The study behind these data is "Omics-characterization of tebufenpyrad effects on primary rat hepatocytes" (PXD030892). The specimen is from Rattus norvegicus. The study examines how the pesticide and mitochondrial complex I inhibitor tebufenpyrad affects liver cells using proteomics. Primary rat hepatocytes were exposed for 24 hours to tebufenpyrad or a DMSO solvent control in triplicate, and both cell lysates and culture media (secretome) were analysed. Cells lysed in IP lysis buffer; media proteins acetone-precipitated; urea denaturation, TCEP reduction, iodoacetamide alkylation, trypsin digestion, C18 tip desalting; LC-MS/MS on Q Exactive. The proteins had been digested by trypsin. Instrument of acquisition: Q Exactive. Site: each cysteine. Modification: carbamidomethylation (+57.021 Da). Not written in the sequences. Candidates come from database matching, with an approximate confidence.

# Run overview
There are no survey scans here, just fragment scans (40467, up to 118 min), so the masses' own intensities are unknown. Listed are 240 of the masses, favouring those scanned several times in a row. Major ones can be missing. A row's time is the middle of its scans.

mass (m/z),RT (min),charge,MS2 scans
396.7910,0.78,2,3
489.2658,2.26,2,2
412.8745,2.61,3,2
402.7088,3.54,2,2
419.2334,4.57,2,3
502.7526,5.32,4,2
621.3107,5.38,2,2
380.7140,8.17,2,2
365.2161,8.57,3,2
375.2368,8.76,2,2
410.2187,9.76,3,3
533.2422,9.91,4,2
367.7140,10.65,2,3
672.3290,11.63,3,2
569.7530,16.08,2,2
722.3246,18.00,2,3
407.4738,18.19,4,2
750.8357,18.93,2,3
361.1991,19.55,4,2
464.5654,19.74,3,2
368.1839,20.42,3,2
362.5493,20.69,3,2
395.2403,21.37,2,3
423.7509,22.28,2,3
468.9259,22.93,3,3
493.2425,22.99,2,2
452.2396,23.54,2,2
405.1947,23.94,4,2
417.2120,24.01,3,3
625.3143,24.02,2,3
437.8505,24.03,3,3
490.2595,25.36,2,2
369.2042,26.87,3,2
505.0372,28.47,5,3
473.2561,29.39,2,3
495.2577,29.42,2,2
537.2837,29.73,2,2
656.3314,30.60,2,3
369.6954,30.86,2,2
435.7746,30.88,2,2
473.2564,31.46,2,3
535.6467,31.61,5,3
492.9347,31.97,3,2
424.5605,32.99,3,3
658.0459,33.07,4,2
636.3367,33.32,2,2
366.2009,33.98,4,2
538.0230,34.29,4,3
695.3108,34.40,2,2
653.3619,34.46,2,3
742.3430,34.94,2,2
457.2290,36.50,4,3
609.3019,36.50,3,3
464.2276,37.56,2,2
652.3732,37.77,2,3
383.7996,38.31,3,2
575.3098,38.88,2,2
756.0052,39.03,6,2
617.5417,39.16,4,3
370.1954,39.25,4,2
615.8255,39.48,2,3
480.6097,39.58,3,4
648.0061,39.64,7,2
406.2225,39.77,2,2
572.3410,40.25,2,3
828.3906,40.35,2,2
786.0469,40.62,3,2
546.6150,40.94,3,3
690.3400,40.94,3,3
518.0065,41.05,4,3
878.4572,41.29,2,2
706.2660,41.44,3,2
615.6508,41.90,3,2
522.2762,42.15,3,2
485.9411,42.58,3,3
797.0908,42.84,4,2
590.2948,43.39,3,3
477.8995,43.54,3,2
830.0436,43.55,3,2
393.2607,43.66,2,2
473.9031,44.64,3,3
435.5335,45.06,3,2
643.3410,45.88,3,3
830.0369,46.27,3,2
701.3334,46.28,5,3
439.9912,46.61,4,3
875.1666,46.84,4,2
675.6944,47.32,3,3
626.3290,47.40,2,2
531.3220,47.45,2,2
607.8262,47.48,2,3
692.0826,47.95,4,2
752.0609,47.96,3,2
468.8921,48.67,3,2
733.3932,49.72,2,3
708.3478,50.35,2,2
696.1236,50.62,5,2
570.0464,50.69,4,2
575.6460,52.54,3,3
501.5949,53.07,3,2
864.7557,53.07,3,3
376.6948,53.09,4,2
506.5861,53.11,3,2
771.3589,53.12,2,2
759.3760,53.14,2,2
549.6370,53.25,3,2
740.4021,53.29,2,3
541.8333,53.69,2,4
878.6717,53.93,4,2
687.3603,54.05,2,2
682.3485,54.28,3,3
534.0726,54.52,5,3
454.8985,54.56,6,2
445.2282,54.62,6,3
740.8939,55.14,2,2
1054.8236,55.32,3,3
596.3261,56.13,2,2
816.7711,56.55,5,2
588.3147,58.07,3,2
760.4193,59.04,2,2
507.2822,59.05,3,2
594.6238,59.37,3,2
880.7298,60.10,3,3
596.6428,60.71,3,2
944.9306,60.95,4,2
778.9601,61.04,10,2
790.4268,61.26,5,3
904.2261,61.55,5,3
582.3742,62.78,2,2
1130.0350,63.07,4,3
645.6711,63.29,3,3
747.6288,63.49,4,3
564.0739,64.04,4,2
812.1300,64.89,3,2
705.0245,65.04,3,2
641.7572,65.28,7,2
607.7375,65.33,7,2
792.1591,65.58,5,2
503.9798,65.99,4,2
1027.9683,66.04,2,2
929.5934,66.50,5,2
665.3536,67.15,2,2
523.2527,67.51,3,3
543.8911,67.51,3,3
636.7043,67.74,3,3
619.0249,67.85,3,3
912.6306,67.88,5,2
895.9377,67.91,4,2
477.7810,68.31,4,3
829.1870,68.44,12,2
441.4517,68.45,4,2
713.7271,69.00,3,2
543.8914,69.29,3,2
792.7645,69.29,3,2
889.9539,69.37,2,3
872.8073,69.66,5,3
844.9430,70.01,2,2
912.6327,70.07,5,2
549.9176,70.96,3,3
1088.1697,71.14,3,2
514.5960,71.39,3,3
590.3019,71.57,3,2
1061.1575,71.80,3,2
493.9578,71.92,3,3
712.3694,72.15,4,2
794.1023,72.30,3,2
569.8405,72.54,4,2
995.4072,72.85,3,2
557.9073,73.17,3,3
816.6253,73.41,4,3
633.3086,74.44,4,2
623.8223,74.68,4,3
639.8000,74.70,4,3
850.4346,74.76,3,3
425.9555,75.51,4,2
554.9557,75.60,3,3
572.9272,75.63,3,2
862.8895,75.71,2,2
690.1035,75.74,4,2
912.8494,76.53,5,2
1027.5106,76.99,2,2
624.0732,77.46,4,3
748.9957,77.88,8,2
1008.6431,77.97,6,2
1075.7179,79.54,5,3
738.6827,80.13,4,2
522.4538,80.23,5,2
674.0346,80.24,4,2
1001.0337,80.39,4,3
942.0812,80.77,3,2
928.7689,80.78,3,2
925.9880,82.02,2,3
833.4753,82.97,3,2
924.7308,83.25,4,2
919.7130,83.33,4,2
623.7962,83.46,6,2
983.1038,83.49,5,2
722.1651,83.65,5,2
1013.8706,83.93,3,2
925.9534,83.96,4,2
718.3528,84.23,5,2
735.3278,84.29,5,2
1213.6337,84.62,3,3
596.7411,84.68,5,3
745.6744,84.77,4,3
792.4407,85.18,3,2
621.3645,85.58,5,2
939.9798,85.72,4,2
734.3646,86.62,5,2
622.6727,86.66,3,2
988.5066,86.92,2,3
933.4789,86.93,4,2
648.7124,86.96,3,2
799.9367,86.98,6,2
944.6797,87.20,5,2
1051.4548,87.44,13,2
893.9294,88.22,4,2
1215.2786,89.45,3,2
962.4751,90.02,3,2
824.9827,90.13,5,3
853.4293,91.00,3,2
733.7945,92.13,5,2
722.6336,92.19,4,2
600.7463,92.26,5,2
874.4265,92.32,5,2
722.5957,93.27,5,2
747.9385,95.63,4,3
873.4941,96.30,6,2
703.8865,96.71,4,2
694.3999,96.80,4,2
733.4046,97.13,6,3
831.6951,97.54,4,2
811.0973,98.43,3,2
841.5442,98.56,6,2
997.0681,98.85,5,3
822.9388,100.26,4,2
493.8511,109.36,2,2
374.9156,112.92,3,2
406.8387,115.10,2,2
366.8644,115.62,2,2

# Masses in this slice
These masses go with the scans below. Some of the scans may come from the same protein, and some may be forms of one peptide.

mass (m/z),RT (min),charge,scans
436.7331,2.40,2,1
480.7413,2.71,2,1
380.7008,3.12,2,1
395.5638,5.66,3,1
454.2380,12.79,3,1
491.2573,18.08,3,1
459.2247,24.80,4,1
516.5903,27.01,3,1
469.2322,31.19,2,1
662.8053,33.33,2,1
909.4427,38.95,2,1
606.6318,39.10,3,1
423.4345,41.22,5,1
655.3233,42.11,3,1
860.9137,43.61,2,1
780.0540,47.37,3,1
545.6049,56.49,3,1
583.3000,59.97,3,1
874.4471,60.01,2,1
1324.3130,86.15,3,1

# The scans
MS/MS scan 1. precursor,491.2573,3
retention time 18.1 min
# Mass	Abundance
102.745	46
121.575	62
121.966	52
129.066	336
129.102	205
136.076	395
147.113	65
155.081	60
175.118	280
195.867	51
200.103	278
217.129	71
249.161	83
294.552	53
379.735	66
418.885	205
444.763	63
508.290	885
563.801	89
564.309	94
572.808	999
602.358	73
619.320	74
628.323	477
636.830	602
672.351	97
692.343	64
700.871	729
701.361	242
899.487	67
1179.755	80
Fragment assignments: b2+ 129.066; y1+ 175.118; b3+ 200.103; y7++ 379.735; y10++ 508.290; y11-H2O++ 563.801; y11++ 572.808; y6+ 602.358; y12-NH3++ 628.323; y12++ 636.830; y13++ 672.351; y14-NH3++ 692.343; y14++ 700.871
Best hit: AGAQEGAERGVSAIR, 0.99
Source protein: Apolipoprotein E (Apoe, P02650)

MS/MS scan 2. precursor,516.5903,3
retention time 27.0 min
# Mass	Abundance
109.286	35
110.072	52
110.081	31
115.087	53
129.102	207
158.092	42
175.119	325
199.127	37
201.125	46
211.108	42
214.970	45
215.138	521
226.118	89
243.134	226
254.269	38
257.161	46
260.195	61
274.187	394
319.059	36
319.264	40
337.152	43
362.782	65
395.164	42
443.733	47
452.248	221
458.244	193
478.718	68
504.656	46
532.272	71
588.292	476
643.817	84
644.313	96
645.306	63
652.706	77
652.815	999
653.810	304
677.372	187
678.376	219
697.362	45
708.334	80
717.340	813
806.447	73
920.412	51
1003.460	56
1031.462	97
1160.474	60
Fragment assignments: y1-NH3+ 158.092; y1+ 175.119; a2+ 215.138; b2+ 243.134; y2-NH3+ 257.161; y2+ 274.187; y4+ 532.272; y9++ 588.292; y10-H2O++ 643.817; y10-H2O++ isotope 644.313; y5-H2O+ 645.306; y10++ 652.815; y11-H2O++ 708.334; y11++ 717.340; y7+ 920.412
Best hit: LEEVREQMEEVR isolated at M+1, 0.99
Source protein: Apolipoprotein E (Apoe, P02650)

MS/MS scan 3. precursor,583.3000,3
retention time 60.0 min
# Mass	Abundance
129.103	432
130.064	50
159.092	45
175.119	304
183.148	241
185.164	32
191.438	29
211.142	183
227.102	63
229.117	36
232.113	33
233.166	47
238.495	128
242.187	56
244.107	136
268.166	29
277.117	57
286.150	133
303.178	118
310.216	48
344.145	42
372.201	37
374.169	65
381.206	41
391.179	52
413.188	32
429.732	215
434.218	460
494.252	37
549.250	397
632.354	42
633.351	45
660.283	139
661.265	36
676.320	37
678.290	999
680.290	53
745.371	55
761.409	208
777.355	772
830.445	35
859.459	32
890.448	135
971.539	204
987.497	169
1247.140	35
Fragment assignments: imm W 159.092; y1+ 175.119; internal EP 227.102; internal VE 229.117; b2+ 242.187; internal GW 244.107; y2-NH3+ 286.150; y2+ 303.178; internal PLV 310.216; internal VED 344.145; b6-H2O++ 372.201; internal FEP 374.169; b6++ 381.206; internal GWF 391.179; b7++ 429.732; y3+ 434.218; y8++ 494.252; y4+ 549.250; b5+ 632.354; y5-H2O+ 660.283; y5-NH3+ 661.265; y5+ 678.290; b6+ 761.409; y6+ 777.355; y7+ 890.448; b8+ 971.539; y8+ 987.497
Best hit: IKGWFEPLVEDMQR, 0.98
Source protein: Apolipoprotein E (Apoe, P02650)

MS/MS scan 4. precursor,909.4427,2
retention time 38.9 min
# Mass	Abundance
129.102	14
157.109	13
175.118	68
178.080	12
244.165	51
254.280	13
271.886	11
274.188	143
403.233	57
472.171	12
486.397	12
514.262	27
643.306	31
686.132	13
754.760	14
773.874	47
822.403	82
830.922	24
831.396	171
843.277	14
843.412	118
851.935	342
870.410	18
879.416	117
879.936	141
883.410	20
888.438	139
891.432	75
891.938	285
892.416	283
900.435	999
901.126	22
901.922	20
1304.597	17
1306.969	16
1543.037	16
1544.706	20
Fragment assignments: y1-H2O+ 157.109; y1+ 175.118; y2+ 274.188; y3+ 403.233; b4+ 514.262; b5+ 643.306; y12++ 773.874; b13++ 822.403; y13-NH3++ 843.412; y13++ 851.935; precursor-H2O++ 900.435; b12+ 1544.706
Best hit: DRLEEVREQMEEVR, 0.99
Source protein: Apolipoprotein E (Apoe, P02650)

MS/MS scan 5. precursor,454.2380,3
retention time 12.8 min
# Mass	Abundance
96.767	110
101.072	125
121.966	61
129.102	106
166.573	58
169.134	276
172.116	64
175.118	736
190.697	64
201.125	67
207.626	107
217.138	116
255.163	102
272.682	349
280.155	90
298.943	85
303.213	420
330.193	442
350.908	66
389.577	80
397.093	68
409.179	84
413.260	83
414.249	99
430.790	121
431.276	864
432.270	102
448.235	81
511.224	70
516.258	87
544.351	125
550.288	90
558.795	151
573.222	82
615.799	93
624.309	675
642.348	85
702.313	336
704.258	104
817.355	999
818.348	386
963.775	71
Fragment assignments: imm Q 101.072; y1+ 175.118; y3-NH3++ 207.626; a2+ 217.138; y4++ 272.682; y2+ 303.213; y5++ 330.193; b7++ 409.179; y3-H2O+ 413.260; y3-NH3+ 414.249; y3+ 431.276; precursor-H2O+++ 448.235; b4+ 516.258; y4+ 544.351; y9-NH3++ 550.288; y9++ 558.795; y10-NH3++ 615.799; y10++ 624.309; y5-NH3+ 642.348; b6+ 702.313; b7+ 817.355
Best hit: LMRDADDLQKR, 0.99
Source protein: Apolipoprotein E (Apoe, P02650)

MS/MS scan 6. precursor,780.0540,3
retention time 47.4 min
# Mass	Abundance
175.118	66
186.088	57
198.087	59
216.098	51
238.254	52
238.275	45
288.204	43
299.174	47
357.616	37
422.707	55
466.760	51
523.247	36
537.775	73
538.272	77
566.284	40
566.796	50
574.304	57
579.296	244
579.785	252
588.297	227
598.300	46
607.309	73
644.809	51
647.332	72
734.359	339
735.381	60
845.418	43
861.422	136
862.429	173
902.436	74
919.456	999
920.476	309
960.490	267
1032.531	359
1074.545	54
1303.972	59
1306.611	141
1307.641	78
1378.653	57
Fragment assignments: y1+ 175.118; internal GQ 186.088; internal NT-H2O 198.087; internal NT 216.098; y2+ 288.204; b3+ 299.174; b7-NH3++ 422.707; b9++ 537.775; b9++ isotope 538.272; b10-H2O++ 579.296; b10-NH3++ 579.785; b10++ 588.297; b11-H2O++ 644.809; y5+ 647.332; y6+ 734.359; b7+ 861.422; y7+ 862.429; y8-NH3+ 902.436; y8+ 919.456; b8+ 960.490; y9+ 1032.531; b9+ 1074.545; b11+ 1306.611; y12+ 1378.653
Best hit: LGQYRNEVNTMLGQSTEELR, 0.99
Source protein: Apolipoprotein E (Apoe, P02650)

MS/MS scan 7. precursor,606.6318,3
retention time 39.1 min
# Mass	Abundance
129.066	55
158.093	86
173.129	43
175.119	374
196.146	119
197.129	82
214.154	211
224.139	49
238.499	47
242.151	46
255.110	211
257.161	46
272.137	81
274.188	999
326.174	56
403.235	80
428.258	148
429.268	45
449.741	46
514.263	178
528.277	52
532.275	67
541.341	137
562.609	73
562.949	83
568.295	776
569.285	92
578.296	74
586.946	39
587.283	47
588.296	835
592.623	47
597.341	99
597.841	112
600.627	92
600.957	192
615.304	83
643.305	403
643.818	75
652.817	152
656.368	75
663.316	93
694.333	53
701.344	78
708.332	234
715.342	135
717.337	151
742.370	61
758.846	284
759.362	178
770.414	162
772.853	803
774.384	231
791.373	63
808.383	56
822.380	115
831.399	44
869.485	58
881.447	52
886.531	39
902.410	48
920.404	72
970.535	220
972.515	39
Same neutral mass as scan 4, at another charge and at about the same time. Shared peaks include that scan's b4+, b5+, y1+, y2+ and y3+.
Fragment assignments: y1-NH3+ 158.093; y1+ 175.119; b2-NH3+ 255.110; y2-NH3+ 257.161; b2+ 272.137; y2+ 274.188; y3+ 403.235; b7++ 449.741; b4+ 514.263; internal RLEE 528.277; y4+ 532.275; b9-H2O++ 569.285; b9++ 578.296; y9++ 588.296; precursor-H2O+++ 600.627; precursor-NH3+++ 600.957; b5+ 643.305; b10++ 643.818; y10++ 652.817; y5+ 663.316; b11++ 708.332; y11++ 717.337; b6+ 742.370; b12++ 772.853; y6+ 791.373; b13++ 822.380; b7-NH3+ 881.447; y7-H2O+ 902.410; y7+ 920.404
Best hit: DRLEEVREQMEEVR, 0.99
Source protein: Apolipoprotein E (Apoe, P02650)

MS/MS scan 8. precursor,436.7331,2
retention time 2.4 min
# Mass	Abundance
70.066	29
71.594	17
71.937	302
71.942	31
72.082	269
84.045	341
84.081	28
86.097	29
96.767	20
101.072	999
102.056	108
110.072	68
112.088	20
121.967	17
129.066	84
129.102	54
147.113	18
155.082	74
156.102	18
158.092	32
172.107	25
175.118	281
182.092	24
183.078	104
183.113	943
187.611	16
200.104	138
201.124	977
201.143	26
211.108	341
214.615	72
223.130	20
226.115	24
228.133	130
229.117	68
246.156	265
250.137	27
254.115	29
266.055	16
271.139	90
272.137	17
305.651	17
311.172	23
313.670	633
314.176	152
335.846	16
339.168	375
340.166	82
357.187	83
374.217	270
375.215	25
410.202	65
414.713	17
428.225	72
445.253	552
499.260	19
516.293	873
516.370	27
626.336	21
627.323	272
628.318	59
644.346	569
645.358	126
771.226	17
Fragment assignments: imm V 72.082; imm E-H2O 84.045; imm Q 101.072; a1+ 102.056; imm R-NH3 112.088; y1-NH3+ 158.092; internal QA-CO 172.107; y1+ 175.118; internal QA 200.104; a2+ 201.124; b2-H2O+ 211.108; y4-NH3++ 214.615; y4++ 223.130; internal VQ 228.133; b2+ 229.117; y2+ 246.156; y5-NH3++ 250.137; internal QAA 271.139; b3-H2O+ 339.168; y3-NH3+ 357.187; y3+ 374.217; b4-H2O+ 410.202; precursor-NH3++ 428.225; y4+ 445.253; b5+ 499.260; y5+ 516.293; y6-NH3+ 627.323; y6+ 644.346
Best hit: EVQAAQAR, 0.99
Source protein: Apolipoprotein E (Apoe, P02650)

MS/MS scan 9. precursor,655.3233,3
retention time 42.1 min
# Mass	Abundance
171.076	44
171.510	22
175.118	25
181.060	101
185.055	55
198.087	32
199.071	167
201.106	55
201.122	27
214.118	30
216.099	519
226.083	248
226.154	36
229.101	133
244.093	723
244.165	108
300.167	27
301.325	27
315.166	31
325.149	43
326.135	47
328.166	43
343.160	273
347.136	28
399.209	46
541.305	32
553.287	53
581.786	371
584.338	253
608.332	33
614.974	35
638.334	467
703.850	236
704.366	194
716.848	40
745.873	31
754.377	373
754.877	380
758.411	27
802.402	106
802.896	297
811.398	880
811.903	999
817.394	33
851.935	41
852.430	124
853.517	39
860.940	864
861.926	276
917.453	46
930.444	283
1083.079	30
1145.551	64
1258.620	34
Fragment assignments: y1+ 175.118; internal VN 214.118; a2+ 216.099; b2-H2O+ 226.083; b2+ 244.093; a3+ 315.166; b3-H2O+ 325.149; b3-NH3+ 326.135; b3+ 343.160; internal NTM 347.136; y9++ 553.287; y10++ 581.786; y11++ 638.334; y12++ 703.850; y13-NH3++ 745.873; y13++ 754.377; y13++ isotope 754.877; y14-H2O++ 802.402; y14-NH3++ 802.896; y14++ 811.398; y14++ isotope 811.903; y15-H2O++ 851.935; y15-NH3++ 852.430; y15++ 860.940; y10-NH3+ 1145.551; y11-NH3+ 1258.620
Best hit: NEVNTMLGQSTEELRSR, 0.99
Source protein: Apolipoprotein E (Apoe, P02650)

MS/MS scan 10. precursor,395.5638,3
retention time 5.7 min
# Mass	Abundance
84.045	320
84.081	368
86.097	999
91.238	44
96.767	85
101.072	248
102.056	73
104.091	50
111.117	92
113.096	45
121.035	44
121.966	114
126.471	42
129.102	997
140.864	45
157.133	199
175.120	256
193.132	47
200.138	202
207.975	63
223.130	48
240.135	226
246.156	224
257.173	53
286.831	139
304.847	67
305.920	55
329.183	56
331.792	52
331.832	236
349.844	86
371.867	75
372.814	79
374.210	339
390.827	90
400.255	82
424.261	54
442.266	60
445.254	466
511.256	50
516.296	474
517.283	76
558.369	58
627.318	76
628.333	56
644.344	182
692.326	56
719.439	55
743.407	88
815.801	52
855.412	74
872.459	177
Compared with scan 8, the neutral mass is about 312.22 Da heavier. The peaks in common include scan 8's y1+, y2+, y3+, y4+, y4++, y5+ and y6+.
Fragment assignments: imm E-H2O 84.045; imm K-NH3 84.081; imm L/I 86.097; imm Q 101.072; imm E 102.056; a2+ 157.133; y1+ 175.120; internal AK 200.138; y4++ 223.130; y2+ 246.156; internal AKE 329.183; y3+ 374.210; b4-H2O+ 424.261; b4+ 442.266; y4+ 445.254; y5+ 516.296; y6-NH3+ 627.318; y6+ 644.344; y7+ 743.407; y8+ 872.459
Best hit: LAKEVQAAQAR, 0.99
Source protein: Apolipoprotein E (Apoe, P02650)

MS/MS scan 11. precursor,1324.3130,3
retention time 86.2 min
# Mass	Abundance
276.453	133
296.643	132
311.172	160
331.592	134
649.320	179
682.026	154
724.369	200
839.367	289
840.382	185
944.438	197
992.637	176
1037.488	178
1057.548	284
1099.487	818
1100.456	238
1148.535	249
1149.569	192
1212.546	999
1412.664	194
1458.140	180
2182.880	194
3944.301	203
Fragment assignments: y6+ 724.369; y7+ 839.367; b9+ 1057.548; y10+ 1212.546; y12+ 1412.664
Best hit: WVQTLSDQVQEELQSSQVTQELTVLMEDTM[Oxidation]TEVK isolated at M+2, 0.50 or WVQTLSDQVQEELQSSQVTQELTVLM[Oxidation]EDTMTEVK isolated at M+2, 0.10
These differ only in where the modification sits.
Source protein: Apolipoprotein E (Apoe, P02650), if the peptide is right

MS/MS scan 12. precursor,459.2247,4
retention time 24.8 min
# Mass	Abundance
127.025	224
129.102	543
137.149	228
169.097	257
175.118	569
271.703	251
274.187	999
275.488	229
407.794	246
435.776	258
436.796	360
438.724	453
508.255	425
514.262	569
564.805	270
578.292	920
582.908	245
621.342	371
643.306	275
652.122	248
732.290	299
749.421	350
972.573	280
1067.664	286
Relative to scan 7, this peptide measures about 16.00 Da heavier. The peaks in common include that scan's b4+, b5+, b9++, y1+ and y2+.
Fragment assignments: y1+ 175.118; y2+ 274.187; b4+ 514.262; b9++ 578.292; b5+ 643.306
Best hit: DRLEEVREQM[Oxidation]EEVR, 0.90
Source protein: Apolipoprotein E (Apoe, P02650)

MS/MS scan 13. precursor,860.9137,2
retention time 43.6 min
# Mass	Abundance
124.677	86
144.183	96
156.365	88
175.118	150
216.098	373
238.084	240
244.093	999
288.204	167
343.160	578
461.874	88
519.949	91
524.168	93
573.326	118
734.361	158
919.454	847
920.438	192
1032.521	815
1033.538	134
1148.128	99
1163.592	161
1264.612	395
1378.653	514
Against scan 9, this peptide measures about 243.14 Da lighter. Shared peaks include scan 9's b2+, b3+ and y1+.
Fragment assignments: y1+ 175.118; a2+ 216.098; b2+ 244.093; y2+ 288.204; b3+ 343.160; y6+ 734.361; y8+ 919.454; y9+ 1032.521; y10+ 1163.592; y11+ 1264.612; y12+ 1378.653
Best hit: NEVNTMLGQSTEELR, 0.99
Source protein: Apolipoprotein E (Apoe, P02650)

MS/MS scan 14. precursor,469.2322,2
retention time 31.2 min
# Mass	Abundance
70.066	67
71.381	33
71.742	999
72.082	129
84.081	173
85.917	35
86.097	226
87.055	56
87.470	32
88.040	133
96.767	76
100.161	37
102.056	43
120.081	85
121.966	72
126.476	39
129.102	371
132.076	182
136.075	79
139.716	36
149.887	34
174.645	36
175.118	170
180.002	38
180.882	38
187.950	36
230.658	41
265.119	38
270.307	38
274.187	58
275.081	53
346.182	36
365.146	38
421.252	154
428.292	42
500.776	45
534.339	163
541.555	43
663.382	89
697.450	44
Fragment assignments: imm V 72.082; imm L/I 86.097; a1+ 87.055; imm E 102.056; imm F 120.081; y1+ 175.118; y2+ 274.187; b2+ 275.081; y3+ 421.252; y4+ 534.339; y5+ 663.382
Best hit: NCELFVR, 0.98
Source protein: Coagulation factor X (F10, Q63207)

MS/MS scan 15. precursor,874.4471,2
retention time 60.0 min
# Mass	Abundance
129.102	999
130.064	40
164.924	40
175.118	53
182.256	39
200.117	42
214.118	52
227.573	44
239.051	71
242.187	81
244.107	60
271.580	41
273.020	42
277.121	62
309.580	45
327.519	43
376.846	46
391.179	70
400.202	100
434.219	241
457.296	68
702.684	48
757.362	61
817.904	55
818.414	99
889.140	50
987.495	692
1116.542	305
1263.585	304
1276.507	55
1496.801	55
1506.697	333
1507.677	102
Same neutral mass as scan 3, at another charge and at about the same time. Recurring here: scan 3's b2+, y1+, y3+ and y8+.
Fragment assignments: y1+ 175.118; b2+ 242.187; internal GW 244.107; internal FE 277.121; internal GWF 391.179; y3+ 434.219; y13++ 817.904; y8+ 987.495; y9+ 1116.542; y10+ 1263.585; y12+ 1506.697
Best hit: IKGWFEPLVEDMQR, 0.99
Source protein: Apolipoprotein E (Apoe, P02650)

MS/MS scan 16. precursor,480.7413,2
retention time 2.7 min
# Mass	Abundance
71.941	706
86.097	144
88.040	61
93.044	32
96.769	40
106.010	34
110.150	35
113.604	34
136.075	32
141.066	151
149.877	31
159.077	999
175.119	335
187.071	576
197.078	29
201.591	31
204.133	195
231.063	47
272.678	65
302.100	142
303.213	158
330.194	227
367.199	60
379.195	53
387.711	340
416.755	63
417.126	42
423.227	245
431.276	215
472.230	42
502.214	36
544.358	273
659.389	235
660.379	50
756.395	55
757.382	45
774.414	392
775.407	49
Compared with scan 5, the neutral mass is about 400.22 Da lighter. The peaks in common include scan 5's y1+, y2+, y3+, y4+, y4++ and y5++. Shifted by that mass: scan 5's b7+ to 417.126 (b4+ here).
Fragment assignments: imm L/I 86.097; a1+ 88.040; a2+ 159.077; y1+ 175.119; b2+ 187.071; internal DD 231.063; y4++ 272.678; b3+ 302.100; y2+ 303.213; y5++ 330.194; y6-NH3++ 379.195; y6++ 387.711; b4+ 417.126; y7++ 423.227; y3+ 431.276; precursor-NH3++ 472.230; y4+ 544.358; y5+ 659.389; y6-H2O+ 756.395; y6-NH3+ 757.382; y6+ 774.414
Best hit: DADDLQKR, 0.99
Source protein: Apolipoprotein E (Apoe, P02650)

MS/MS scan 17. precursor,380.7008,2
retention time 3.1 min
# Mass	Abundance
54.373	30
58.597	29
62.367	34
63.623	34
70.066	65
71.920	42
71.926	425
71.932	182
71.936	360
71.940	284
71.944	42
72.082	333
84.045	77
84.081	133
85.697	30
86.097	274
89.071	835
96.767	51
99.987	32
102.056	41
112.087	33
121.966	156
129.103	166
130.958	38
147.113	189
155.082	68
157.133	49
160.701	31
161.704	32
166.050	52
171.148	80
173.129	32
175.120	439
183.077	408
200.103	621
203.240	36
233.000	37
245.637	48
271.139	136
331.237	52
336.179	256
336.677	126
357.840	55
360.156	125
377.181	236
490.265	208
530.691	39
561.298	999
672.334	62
Fragment assignments: imm Q-NH3 84.045; imm L/I 86.097; imm R-NH3 112.087; y1+ 175.120; b2-NH3+ 183.077; b2+ 200.103; y4++ 245.637; b3+ 271.139; y6-H2O++ 336.179; y3-NH3+ 360.156; y3+ 377.181; y4+ 490.265; y5+ 561.298; y6-NH3+ 672.334
Best hit: AQALSDR, 0.85
Source protein: Apolipoprotein E (Apoe, P02650)

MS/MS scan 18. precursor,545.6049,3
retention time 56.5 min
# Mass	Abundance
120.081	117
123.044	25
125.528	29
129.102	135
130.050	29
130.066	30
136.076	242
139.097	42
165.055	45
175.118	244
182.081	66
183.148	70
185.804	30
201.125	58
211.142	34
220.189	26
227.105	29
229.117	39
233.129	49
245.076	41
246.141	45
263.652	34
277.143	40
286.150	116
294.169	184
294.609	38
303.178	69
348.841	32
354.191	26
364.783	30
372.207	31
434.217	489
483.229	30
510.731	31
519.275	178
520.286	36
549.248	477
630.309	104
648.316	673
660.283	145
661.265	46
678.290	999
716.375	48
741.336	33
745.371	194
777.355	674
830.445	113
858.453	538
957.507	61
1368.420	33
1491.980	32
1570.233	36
Relative to scan 3, this peptide measures about 113.09 Da lighter. Shared peaks include scan 3's y1+, y2+, y3+, y4+, y5+ and y6+. Shifted by that mass: that scan's b5+ to 519.275 (b4+ here), b6+ to 648.316 (b5+ here), b8+ to 858.453 (b7+ here).
Fragment assignments: imm F 120.081; y1+ 175.118; internal VE-CO 201.125; internal EP 227.105; internal VE 229.117; internal ED 245.076; y2-NH3+ 286.150; y2+ 303.178; b3-H2O+ 354.191; b3+ 372.207; y3+ 434.217; b4+ 519.275; y4+ 549.248; b5-H2O+ 630.309; b5+ 648.316; y5-H2O+ 660.283; y5-NH3+ 661.265; y5+ 678.290; b6+ 745.371; y6+ 777.355; b7+ 858.453; b8+ 957.507
Best hit: KGWFEPLVEDMQR, 0.99
Source protein: Apolipoprotein E (Apoe, P02650)

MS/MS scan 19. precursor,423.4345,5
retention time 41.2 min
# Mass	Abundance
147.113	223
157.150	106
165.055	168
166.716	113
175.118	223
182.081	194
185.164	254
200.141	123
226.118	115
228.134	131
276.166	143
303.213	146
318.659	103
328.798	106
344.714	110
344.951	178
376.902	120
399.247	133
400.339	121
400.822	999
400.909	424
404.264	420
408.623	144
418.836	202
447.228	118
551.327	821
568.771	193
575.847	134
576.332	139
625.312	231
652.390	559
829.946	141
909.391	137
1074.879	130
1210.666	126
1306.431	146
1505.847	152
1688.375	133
Fragment assignments: y1+ 175.118; a2+ 185.164; y4++ 276.166; y2+ 303.213; y3+ 404.264; y4+ 551.327; y5+ 652.390
Best hit: VIDKDGIHNLENITFTKR, 0.90
Source protein: Proteasome subunit beta type-2 (Psmb2, P40307)

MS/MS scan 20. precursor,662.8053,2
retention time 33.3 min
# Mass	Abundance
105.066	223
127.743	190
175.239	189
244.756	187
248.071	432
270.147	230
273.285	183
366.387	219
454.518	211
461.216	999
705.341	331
Fragment assignments: b2+ 248.071; internal TAP 270.147; y4+ 461.216; y6+ 705.341
Best hit: SCLSTAPFPCGK, 0.90
Source protein: Coagulation factor X (F10, Q63207)

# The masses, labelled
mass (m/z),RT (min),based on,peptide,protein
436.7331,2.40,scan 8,EVQAAQAR,Apoe
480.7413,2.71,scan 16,DADDLQKR,Apoe
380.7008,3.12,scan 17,AQALSDR,Apoe
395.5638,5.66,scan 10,LAKEVQAAQAR,Apoe
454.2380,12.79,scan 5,LMRDADDLQKR,Apoe
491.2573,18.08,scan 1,AGAQEGAERGVSAIR,Apoe
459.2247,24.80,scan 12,DRLEEVREQM[Oxidation]EEVR,Apoe
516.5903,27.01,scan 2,LEEVREQMEEVR isolated at M+1,Apoe
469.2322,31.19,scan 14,NCELFVR,F10
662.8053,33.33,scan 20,SCLSTAPFPCGK,F10
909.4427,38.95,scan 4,DRLEEVREQMEEVR,Apoe
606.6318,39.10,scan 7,DRLEEVREQMEEVR,Apoe
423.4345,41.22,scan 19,VIDKDGIHNLENITFTKR,Psmb2
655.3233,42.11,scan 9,NEVNTMLGQSTEELRSR,Apoe
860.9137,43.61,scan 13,NEVNTMLGQSTEELR,Apoe
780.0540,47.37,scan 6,LGQYRNEVNTMLGQSTEELR,Apoe
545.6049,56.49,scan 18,KGWFEPLVEDMQR,Apoe
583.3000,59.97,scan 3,IKGWFEPLVEDMQR,Apoe
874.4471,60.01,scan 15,IKGWFEPLVEDMQR,Apoe
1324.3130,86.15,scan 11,WVQTLSDQVQEELQSSQVTQELTVLMEDTM[Oxidation]TEVK isolated at M+2 (only a guess),"Apoe, if the peptide is right"

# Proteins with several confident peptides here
- Scans 1, 2, 3, 4, 5, 6, 7, 8, 9, 10, 12, 13, 15, 16, 17 and 18: 13 peptides of Apolipoprotein E (Apoe, P02650). These scans cover residues 103-113, 125-146, 158-168, 174-188, 217-223, 237-250 and 271-284 of its 312 residues. Scan 11 may belong here too.
- Scans 14 and 20: 2 peptides of Coagulation factor X (F10, Q63207). These scans cover residues 120-126 and 163-174 of its 482 residues.